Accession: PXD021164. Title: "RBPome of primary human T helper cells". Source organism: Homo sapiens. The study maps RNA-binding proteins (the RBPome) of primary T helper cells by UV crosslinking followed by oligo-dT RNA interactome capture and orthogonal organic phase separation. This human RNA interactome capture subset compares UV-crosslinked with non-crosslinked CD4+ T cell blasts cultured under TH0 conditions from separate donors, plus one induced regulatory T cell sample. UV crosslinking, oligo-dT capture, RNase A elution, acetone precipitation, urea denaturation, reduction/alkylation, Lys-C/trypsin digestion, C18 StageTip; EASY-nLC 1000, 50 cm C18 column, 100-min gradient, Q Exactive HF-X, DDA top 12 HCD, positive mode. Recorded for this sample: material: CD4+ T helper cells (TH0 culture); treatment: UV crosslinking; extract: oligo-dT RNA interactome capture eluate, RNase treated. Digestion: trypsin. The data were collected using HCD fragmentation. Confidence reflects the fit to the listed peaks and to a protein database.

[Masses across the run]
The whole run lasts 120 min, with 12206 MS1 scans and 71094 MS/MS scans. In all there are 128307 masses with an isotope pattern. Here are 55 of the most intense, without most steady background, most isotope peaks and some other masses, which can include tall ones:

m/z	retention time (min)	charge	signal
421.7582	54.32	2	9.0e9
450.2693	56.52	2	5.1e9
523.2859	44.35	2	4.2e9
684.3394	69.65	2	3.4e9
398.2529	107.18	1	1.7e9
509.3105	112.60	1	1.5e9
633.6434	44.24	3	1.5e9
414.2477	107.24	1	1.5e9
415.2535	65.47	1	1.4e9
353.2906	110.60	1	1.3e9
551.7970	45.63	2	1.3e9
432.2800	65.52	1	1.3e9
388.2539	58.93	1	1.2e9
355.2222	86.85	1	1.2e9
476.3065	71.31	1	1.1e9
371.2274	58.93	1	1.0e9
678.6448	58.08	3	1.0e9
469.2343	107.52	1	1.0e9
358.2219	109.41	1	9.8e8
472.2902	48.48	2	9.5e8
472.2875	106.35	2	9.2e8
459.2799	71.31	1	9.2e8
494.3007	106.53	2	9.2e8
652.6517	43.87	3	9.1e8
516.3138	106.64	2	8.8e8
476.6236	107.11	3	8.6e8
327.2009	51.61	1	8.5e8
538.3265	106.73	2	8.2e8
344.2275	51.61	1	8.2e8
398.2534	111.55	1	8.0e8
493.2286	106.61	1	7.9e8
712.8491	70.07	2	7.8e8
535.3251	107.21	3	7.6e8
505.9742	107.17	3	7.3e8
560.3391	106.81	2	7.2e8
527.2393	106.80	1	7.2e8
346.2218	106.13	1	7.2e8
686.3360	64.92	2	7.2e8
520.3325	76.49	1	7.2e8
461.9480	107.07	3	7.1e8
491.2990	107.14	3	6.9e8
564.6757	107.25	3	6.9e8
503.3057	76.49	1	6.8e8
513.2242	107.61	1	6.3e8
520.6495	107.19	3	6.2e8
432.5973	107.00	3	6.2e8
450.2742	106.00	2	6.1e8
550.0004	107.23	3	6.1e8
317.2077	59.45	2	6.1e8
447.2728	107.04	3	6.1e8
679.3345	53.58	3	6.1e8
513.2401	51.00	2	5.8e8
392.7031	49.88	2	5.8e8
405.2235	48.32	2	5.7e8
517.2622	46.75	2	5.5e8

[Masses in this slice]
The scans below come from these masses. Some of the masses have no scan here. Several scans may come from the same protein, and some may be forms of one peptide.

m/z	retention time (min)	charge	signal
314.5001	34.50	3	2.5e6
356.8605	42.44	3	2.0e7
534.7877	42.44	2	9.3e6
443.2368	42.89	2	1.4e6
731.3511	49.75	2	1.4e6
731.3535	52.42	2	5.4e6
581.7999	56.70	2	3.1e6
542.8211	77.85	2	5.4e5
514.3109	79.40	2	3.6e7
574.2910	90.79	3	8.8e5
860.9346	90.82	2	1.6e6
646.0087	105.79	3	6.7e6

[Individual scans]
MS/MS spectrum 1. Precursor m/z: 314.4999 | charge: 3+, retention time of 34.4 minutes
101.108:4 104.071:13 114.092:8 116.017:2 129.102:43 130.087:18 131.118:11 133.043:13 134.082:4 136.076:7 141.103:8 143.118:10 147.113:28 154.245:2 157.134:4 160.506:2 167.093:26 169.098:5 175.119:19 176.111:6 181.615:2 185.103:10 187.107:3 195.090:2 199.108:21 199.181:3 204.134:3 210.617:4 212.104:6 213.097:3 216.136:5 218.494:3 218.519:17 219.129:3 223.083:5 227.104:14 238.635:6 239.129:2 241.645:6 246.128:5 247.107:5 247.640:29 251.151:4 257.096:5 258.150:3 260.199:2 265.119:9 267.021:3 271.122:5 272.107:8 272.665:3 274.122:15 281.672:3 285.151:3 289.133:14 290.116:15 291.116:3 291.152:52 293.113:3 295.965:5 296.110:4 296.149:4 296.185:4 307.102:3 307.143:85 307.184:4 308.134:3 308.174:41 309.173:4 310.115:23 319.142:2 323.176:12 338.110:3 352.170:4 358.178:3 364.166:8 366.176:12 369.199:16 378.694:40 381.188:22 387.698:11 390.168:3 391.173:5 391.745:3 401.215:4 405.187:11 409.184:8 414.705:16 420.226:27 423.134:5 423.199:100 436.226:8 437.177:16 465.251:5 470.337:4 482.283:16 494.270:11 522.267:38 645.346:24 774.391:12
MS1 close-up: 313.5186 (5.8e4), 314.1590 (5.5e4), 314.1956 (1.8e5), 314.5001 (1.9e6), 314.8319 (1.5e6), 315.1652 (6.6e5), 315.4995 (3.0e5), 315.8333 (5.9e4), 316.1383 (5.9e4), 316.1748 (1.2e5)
Fragment annotation: y1 +K (147.113) | y2 +C(cam) (307.143) | y3 +L (420.226) | y3^2+ (210.617) | y6^2+ +H(cam)DV (414.705) | b2 +IH(cam) (308.174) | b3 +D (423.199) | b3^2+ (212.104) | b4 +V (522.267) | y1-18 (129.102) | y1-17 (130.087) | y2-18 (289.133) | y2-17 (290.116) | b3-18 (405.187) | b5-18^2+ (309.173) | a4 (494.270) | int H(cam)DV (409.184) | imm K (101.108) | imm C(cam) (133.043)
Candidates:
#1 IH(cam)DVLC(cam)K	fair, 70%
#2 something unlisted	speculative, 30%
Source protein: Leucine-rich PPR motif-containing protein, mitochondrial (LRPPRC, P42704), if the peptide is right

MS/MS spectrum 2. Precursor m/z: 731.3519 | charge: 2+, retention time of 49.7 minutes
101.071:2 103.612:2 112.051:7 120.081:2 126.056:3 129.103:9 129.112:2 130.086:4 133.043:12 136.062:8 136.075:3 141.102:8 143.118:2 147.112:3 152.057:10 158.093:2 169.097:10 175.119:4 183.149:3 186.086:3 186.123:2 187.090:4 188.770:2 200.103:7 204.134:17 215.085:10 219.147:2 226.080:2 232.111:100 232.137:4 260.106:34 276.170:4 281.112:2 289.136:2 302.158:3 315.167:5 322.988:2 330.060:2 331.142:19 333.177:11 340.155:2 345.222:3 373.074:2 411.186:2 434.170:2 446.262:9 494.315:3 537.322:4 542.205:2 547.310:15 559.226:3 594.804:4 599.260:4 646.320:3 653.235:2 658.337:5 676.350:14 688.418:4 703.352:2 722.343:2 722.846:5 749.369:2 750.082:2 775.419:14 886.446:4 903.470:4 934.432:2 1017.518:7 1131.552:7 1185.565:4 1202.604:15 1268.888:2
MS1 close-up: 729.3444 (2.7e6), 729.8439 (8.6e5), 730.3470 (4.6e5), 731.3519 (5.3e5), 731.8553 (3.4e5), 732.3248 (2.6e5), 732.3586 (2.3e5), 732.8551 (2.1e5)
Fragment annotation: y1 +K (147.112) | y2 +E(cam) (333.177) | y3 +L (446.262) | y4 +T (547.310) | y5 +E (676.350) | y6 +V (775.419) | y7 +Q (903.470) | y8 +N (1017.518) | y9 +N (1131.552) | y10 +A (1202.604) | b2 +C(cam)V (260.106) | b3 +A (331.142) | b5 +NN (559.226) | y1-18 (129.103) | y1-17 (130.086) | y2-18 (315.167) | y5-18 (658.337) | y7-17 (886.446) | y10-17 (1185.565) | b5-17 (542.205) | a1 (133.043) | a2 (232.111) | precursor-18^2+ (722.343) | precursor-17^2+ (722.846) | int AN-28 (158.093) | int AN (186.086) | imm Q (101.071)
Candidates:
#1 C(cam)VANNQVETLE(cam)K	fair, 75%
#2 something unlisted	speculative, 25%
Source protein: Leucine-rich PPR motif-containing protein, mitochondrial (LRPPRC, P42704), if the peptide is right

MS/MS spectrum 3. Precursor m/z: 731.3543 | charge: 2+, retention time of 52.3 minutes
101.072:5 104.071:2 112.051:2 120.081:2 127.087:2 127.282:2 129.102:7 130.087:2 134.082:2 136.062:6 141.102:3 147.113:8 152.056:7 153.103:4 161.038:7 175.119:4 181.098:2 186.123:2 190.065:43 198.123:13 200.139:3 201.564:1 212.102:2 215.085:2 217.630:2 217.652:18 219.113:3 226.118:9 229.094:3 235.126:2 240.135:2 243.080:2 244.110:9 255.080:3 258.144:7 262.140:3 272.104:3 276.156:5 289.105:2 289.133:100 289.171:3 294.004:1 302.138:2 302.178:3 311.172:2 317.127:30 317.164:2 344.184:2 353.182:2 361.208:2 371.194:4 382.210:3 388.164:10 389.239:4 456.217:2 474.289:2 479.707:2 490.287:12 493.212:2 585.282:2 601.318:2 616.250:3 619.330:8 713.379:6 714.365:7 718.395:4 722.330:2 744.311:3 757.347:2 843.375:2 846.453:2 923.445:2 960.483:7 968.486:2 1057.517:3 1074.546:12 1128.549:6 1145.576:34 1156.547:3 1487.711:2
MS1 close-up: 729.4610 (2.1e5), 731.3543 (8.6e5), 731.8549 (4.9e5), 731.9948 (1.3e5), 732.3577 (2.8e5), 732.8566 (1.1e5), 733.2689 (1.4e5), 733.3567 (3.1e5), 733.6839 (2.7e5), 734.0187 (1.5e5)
Fragment annotation: y1 +K (147.113) | y2 +E (276.156) | y3 +L (389.239) | y4 +T (490.287) | y5 +E (619.330) | y6 +V (718.395) | y7 +Q (846.453) | y8 +N (960.483) | y9 +N (1074.546) | y10 +A (1145.576) | b2 +(cam)-C(cam)V (317.127) | b3 +A (388.164) | b5 +NN (616.250) | b6 +Q (744.311) | b7 +V (843.375) | y1-18 (129.102) | y1-17 (130.087) | y2-18 (258.144) | y5-18 (601.318) | y9-17 (1057.517) | y10-17 (1128.549) | a1 (190.065) | a2 (289.133) | int NN (229.094) | int ETL (344.184) | int NNQV (456.217) | imm Q (101.072)
Candidates:
#1 (cam)-C(cam)VANNQVETLEK	fair, 65%
#2 something unlisted	speculative, 35%
Source protein: Leucine-rich PPR motif-containing protein, mitochondrial (LRPPRC, P42704), if the peptide is right

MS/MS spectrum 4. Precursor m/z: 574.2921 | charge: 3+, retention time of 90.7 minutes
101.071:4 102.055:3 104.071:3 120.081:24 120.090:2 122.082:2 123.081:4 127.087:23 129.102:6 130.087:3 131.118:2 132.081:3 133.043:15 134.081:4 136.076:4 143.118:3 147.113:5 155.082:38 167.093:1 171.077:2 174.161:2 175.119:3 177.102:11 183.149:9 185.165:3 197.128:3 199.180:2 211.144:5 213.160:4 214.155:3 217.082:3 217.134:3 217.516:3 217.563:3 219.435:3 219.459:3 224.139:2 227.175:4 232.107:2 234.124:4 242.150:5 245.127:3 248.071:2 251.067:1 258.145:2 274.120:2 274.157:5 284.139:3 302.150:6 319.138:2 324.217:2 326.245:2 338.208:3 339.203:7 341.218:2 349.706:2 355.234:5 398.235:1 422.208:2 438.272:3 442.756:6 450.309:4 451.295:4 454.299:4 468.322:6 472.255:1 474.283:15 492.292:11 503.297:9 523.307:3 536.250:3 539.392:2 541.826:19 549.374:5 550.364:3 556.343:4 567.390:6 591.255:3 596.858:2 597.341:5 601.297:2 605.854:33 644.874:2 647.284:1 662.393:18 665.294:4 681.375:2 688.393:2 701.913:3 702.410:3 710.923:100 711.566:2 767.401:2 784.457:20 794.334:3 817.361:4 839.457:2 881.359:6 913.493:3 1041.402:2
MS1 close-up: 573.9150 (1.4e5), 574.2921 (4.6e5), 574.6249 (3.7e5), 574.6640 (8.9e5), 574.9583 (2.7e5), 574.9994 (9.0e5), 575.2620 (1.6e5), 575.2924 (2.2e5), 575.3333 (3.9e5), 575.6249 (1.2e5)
Fragment annotation: y1 +K (147.113) | y3 +M(ox)Q (422.208) | y4 +N (536.250) | y5 +E (665.294) | y6 +E (794.334) | y7 +S (881.359) | y8 +C(cam) (1041.402) | b2 +QL (242.150) | b3 +I (355.234) | b4 +L (468.322) | b5 +V (567.390) | y1-18 (129.102) | y1-17 (130.087) | y2-17 (258.145) | y4-64 (472.255) | y5-64 (601.297) | y5-18 (647.284) | b2-18 (224.139) | b3-17 (338.208) | b4-18 (450.309) | b4-17 (451.295) | b5-18 (549.374) | b5-17 (550.364) | a1 (101.071) | a2 (214.155) | a5 (539.392) | imm E (102.055) | imm C(cam) (133.043)
Candidates:
#1 QLILVLC(cam)SEENM(ox)QK	good, 90%
Source protein: Leucine-rich PPR motif-containing protein, mitochondrial (LRPPRC, P42704)

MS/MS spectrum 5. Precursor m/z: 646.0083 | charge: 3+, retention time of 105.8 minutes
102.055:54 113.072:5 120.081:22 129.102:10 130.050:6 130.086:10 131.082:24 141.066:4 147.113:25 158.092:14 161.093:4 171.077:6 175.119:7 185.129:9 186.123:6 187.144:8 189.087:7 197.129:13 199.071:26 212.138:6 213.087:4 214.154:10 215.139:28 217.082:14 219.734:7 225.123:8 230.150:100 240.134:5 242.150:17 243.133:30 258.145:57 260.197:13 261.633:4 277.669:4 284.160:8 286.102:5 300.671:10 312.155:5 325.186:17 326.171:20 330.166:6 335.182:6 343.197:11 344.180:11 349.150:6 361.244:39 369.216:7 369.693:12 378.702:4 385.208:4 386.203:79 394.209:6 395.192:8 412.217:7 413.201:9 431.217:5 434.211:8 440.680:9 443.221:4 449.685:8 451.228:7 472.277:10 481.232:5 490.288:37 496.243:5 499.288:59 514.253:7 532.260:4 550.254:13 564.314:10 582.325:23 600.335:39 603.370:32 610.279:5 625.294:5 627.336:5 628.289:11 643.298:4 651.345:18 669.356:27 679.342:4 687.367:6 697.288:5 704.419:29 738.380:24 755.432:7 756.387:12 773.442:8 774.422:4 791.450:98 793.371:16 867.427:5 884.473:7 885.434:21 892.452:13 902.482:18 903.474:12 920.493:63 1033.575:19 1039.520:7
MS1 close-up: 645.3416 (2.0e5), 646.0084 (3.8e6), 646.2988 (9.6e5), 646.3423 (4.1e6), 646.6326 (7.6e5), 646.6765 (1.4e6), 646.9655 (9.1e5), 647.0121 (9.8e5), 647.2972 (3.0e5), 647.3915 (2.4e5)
Fragment annotation: y1 +K (147.113) | y2 +L (260.197) | y3 +T (361.244) | y4 +E (490.288) | y5 +L (603.370) | y6 +T (704.419) | y7 +S (791.450) | y8 +E (920.493) | y9 +L (1033.575) | b2 +(cam)-TV (258.145) | b3 +Q (386.203) | b4 +L (499.288) | b5 +T (600.335) | b6 +S (687.367) | y1-18 (129.102) | y1-17 (130.086) | y4-18 (472.277) | y7-18 (773.442) | y7-17 (774.422) | y8-18 (902.482) | y8-17 (903.474) | b2-18 (240.134) | b5-18 (582.325) | b6-18 (669.356) | b7-18 (756.387) | b8-18 (885.434) | a1 (131.082) | a2 (230.150) | int TS-28 (161.093) | int TS-18 (171.077) | int LT-28 (187.144) | int TS (189.087) | int LT-18 (197.129) | int SE-18 (199.071) | int QL-28 (214.154) | int LT (215.139) | int SE (217.082) | int EL-18 (225.123) | int QL (242.150) | int EL (243.133) | int SEL-18 (312.155) | int QLT-18 (325.186) | int TLE-18 (326.171) | int SEL (330.166) | int QLT (343.197) | int TLE (344.180) | imm E (102.055)
Candidates:
#1 (cam)-TVQLTSSELESTLETLK	fair, 70%
#2 something unlisted	speculative, 30%
Source protein: Leucine-rich PPR motif-containing protein, mitochondrial (LRPPRC, P42704), if the peptide is right

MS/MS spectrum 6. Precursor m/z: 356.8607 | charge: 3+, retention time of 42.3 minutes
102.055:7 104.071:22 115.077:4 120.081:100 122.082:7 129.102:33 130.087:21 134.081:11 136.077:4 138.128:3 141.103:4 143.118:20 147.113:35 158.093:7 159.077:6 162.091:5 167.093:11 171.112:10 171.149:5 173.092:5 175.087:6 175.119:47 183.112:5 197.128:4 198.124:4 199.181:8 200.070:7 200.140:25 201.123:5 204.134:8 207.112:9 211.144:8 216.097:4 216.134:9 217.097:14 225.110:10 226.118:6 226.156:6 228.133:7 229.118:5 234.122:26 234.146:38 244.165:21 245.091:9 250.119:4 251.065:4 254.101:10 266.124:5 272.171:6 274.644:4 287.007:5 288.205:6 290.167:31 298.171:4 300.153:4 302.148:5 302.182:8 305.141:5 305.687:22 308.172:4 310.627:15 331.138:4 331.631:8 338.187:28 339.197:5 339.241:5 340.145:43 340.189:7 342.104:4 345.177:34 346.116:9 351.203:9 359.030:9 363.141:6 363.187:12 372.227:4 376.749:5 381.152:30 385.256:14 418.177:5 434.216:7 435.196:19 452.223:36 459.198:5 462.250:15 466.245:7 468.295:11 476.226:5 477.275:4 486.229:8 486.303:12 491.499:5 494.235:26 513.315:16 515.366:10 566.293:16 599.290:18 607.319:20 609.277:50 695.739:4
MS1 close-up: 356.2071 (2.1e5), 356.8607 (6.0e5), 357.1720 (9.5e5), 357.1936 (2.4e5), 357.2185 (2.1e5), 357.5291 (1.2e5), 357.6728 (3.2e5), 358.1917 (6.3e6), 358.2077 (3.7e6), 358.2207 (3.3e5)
Fragment annotation: y1 +K (147.113) | y2 +S (234.146) | y3 +E (363.187) | y8^2+ (477.275) | b3 +DAH(cam) (381.152) | b4 +L (494.235) | b5 +L (607.319) | y1-18 (129.102) | y1-17 (130.087) | y2-18 (216.134) | y3-18 (345.177) | y3-18^2+ (173.092) | b3-18 (363.141) | b4-18 (476.226) | a2 (159.077) | imm E (102.055)
Candidates:
#1 DAH(cam)LLVESK	fair, 65%
#2 (cam)-DAHLLVESK	speculative, 5%
#3 something unlisted	speculative, 30%
Source protein: Leucine-rich PPR motif-containing protein, mitochondrial (LRPPRC, P42704), if the peptide is right

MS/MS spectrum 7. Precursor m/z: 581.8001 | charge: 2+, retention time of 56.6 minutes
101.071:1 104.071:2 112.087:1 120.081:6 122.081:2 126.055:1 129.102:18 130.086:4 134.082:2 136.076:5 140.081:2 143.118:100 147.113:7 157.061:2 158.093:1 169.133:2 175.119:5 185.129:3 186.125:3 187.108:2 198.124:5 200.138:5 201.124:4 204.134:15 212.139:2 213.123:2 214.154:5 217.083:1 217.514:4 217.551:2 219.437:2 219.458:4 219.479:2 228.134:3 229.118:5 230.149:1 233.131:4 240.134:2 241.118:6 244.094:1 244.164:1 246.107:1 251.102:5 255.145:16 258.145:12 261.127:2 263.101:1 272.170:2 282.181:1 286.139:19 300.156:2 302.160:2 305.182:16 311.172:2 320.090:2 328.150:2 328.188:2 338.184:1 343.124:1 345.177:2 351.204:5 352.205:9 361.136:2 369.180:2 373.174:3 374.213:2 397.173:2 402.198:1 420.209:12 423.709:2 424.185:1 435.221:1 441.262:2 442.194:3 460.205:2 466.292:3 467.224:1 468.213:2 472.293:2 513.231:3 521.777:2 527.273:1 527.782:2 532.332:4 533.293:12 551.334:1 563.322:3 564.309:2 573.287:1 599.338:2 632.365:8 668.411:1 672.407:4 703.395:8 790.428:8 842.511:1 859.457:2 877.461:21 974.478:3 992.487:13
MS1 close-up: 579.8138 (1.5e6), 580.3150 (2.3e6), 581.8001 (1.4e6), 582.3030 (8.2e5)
Fragment annotation: y1 +K (147.113) | y2 +G (204.134) | y3 +T (305.182) | y4 +D (420.209) | y5 +L (533.293) | y6 +V (632.365) | y7 +A (703.395) | y7^2+ (352.205) | y8 +S (790.428) | y9 +S (877.461) | y10 +D (992.487) | b2 +(cam)-LD (286.139) | b3 +S (373.174) | b4 +S (460.205) | y1-18 (129.102) | y1-17 (130.086) | y2-18 (186.125) | y2-17 (187.108) | y4-18 (402.198) | y9-18 (859.457) | y10-18 (974.478) | b4-18 (442.194) | b5-18 (513.231) | a1 (143.118) | a2 (258.145) | a3 (345.177) | precursor-17^2+ (573.287) | int LD-28 (201.124) | int DT (217.083) | int LD (229.118) | int SSA (246.107) | int VLD (328.188) | int DSSA (361.136)
Candidates:
#1 (cam)-LDSSAVLDTGK	good, 85%
#2 something unlisted	speculative, 15%
Source protein: Leucine-rich PPR motif-containing protein, mitochondrial (LRPPRC, P42704)

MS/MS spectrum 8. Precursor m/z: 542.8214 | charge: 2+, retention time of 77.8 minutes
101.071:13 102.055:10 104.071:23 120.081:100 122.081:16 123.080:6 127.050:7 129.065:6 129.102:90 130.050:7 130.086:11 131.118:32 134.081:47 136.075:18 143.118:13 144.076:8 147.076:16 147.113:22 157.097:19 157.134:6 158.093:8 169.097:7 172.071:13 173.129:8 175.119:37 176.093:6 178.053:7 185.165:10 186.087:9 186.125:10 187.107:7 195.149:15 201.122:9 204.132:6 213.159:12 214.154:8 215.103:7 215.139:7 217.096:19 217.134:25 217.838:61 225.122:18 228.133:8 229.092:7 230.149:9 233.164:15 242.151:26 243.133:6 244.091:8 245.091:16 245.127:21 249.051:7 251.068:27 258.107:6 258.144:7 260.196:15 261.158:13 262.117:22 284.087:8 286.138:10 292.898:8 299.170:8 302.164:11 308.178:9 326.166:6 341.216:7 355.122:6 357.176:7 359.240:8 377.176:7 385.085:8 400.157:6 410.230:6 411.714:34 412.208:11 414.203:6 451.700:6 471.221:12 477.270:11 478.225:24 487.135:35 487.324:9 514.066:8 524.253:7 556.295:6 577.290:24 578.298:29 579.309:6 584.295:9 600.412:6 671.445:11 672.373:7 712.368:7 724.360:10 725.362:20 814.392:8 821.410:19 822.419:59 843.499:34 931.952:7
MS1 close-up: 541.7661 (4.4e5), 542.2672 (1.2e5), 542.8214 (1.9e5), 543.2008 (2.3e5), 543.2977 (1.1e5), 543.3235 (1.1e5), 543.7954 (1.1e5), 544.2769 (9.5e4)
Fragment annotation: y1 +K (147.113) | y2 +L (260.196) | y4 +NI (487.324) | y5 +I (600.412) | y6 +A (671.445) | y7 +D(cam) (843.499) | b2 +LQ (242.151) | b3 +D(cam) (414.203) | b6 +AIN (712.368) | y1-18 (129.102) | y1-17 (130.086) | y8-18^2+ (477.270) | b2-17 (225.122) | a2 (214.154) | imm Q (101.071)
Candidates:
#1 LQD(cam)AINILK	tentative, 40%
#2 something unlisted	tentative, 60%
Source protein: Leucine-rich PPR motif-containing protein, mitochondrial (LRPPRC, P42704), if the peptide is right

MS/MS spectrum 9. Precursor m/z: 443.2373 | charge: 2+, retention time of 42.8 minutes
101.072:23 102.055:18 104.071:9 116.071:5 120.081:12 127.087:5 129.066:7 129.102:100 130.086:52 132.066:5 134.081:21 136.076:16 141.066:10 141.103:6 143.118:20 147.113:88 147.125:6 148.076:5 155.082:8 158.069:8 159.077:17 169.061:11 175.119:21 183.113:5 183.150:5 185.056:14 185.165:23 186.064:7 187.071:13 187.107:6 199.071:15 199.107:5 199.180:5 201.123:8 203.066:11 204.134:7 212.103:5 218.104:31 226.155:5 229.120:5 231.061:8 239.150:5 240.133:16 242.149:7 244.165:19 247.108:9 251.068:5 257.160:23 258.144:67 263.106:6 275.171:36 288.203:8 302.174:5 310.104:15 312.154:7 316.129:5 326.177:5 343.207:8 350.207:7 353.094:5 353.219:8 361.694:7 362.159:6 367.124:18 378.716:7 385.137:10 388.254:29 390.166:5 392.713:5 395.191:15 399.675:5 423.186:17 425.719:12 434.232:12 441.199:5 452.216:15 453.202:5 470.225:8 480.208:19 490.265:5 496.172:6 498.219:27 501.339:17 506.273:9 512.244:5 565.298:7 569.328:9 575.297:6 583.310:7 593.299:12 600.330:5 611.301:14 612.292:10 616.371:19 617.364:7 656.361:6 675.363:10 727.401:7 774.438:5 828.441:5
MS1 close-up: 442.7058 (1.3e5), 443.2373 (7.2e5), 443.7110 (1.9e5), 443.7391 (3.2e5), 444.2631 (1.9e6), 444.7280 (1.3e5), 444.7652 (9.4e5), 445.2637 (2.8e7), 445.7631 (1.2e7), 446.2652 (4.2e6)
Fragment annotation: y1 +K (147.113) | y2 +Q (275.171) | y3 +I (388.254) | y4 +L (501.339) | y5 +D (616.371) | y6^2+ +T(-h2o) (350.207) | y7 +E (828.441) | b2 +GE (187.071) | b4 +T(-h2o)D (385.137) | b5 +L (498.219) | b6 +I (611.301) | y1-18 (129.102) | y1-17 (130.086) | y2-18 (257.160) | y2-17 (258.144) | b2-18 (169.061) | b4-18 (367.124) | b5-18 (480.208) | b6-18 (593.299) | a2 (159.077) | a5 (470.225) | a6 (583.310) | precursor-18^2+ (434.232) | int T(-h2o)DL (312.154) | int ET(-h2o)DL (441.199) | imm Q (101.072) | imm E (102.055)
Candidates:
#1 GET(-h2o)DLIQK	fair, 75%
#2 GETD(-h2o)LIQK	speculative, 10%
#3 something unlisted	speculative, 15%
Source protein: Leucine-rich PPR motif-containing protein, mitochondrial (LRPPRC, P42704)

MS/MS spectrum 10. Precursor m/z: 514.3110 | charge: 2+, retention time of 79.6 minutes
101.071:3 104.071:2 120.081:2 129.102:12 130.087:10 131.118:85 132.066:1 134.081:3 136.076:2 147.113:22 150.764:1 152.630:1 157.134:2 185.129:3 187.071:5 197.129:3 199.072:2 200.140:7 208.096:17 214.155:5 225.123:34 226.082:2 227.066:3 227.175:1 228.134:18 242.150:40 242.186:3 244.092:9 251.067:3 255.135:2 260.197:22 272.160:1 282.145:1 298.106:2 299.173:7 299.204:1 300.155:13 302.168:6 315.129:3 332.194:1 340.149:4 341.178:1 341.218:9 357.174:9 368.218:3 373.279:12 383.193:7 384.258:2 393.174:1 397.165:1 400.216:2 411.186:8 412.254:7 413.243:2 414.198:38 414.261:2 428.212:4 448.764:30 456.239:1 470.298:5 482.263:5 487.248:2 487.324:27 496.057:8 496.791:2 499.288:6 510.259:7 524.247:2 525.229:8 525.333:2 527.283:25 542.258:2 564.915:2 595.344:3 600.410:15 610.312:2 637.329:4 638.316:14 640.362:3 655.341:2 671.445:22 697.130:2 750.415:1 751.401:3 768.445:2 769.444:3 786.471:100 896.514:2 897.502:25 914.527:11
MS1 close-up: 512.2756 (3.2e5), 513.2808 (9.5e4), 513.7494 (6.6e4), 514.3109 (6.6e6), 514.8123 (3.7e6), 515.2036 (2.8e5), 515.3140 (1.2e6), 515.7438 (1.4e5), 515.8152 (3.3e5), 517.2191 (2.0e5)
Fragment annotation: y1 +K (147.113) | y2 +L (260.197) | y3 +I (373.279) | y4 +N (487.324) | y5 +I (600.410) | y6 +A (671.445) | y7 +D (786.471) | y8 +Q (914.527) | b2 +LQ (242.150) | b3 +D (357.174) | b4 +A (428.212) | b6 +IN (655.341) | y1-18 (129.102) | y1-17 (130.087) | y2-18 (242.186) | y4-17 (470.298) | y7-17 (769.444) | y8-18 (896.514) | y8-17 (897.502) | y8-18^2+ (448.764) | b2-17 (225.123) | b3-17 (340.149) | b4-17 (411.186) | b6-18 (637.329) | b6-17 (638.316) | b7-18 (750.415) | b7-17 (751.401) | a2 (214.155) | a4 (400.216) | int AI-28 (157.134) | int AI (185.129) | int DA (187.071) | int IN-28 (200.140) | int IL (227.175) | int IN (228.134) | int QD (244.092) | int AIN (299.173) | int DAI (300.155) | int QDA (315.129) | int INI (341.218) | int AINI (412.254) | int DAIN (414.198) | imm Q (101.071)
Candidates:
#1 LQDAINILK	firm, 99%
Source protein: Leucine-rich PPR motif-containing protein, mitochondrial (LRPPRC, P42704)

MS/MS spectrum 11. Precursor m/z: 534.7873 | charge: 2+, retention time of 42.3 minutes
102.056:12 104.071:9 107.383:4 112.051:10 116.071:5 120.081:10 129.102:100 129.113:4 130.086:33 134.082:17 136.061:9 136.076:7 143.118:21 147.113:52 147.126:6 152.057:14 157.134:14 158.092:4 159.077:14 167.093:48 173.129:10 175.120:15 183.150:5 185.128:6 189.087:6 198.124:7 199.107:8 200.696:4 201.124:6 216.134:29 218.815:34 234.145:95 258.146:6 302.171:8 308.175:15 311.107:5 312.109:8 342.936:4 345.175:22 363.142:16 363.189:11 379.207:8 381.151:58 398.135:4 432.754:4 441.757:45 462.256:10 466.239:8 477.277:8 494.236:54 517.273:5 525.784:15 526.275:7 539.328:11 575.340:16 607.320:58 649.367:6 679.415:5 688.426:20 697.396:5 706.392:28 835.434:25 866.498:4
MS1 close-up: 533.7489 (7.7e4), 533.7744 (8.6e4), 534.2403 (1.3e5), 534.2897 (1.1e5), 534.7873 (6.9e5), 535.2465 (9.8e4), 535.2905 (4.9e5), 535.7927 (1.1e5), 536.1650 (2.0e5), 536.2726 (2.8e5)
Fragment annotation: nothing assigned
Candidates: unassigned

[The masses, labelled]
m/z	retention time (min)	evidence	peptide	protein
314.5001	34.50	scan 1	IH(cam)DVLC(cam)K (uncertain)	LRPPRC, if the peptide is right
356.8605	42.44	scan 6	DAH(cam)LLVESK (uncertain)	LRPPRC, if the peptide is right
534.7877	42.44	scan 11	unknown	-
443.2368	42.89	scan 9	GET(-h2o)DLIQK (site uncertain)	LRPPRC
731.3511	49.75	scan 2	C(cam)VANNQVETLE(cam)K (uncertain)	LRPPRC, if the peptide is right
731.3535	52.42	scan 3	(cam)-C(cam)VANNQVETLEK (uncertain)	LRPPRC, if the peptide is right
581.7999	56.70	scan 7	(cam)-LDSSAVLDTGK	LRPPRC
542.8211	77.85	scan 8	LQD(cam)AINILK (only a guess)	LRPPRC, if the peptide is right
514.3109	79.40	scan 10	LQDAINILK	LRPPRC
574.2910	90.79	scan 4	QLILVLC(cam)SEENM(ox)QK	LRPPRC
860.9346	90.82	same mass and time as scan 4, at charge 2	QLILVLC(cam)SEENM(ox)QK	LRPPRC
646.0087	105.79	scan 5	(cam)-TVQLTSSELESTLETLK (uncertain)	LRPPRC, if the peptide is right

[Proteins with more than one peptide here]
- Scans 4, 7, 9 and 10: 4 peptides of Leucine-rich PPR motif-containing protein, mitochondrial (LRPPRC, P42704). These scans cover residues 684-697, 740-750, 764-772 and 869-876 of its 1394 residues. Scans 1, 2, 3, 5, 6 and 8 may belong here too.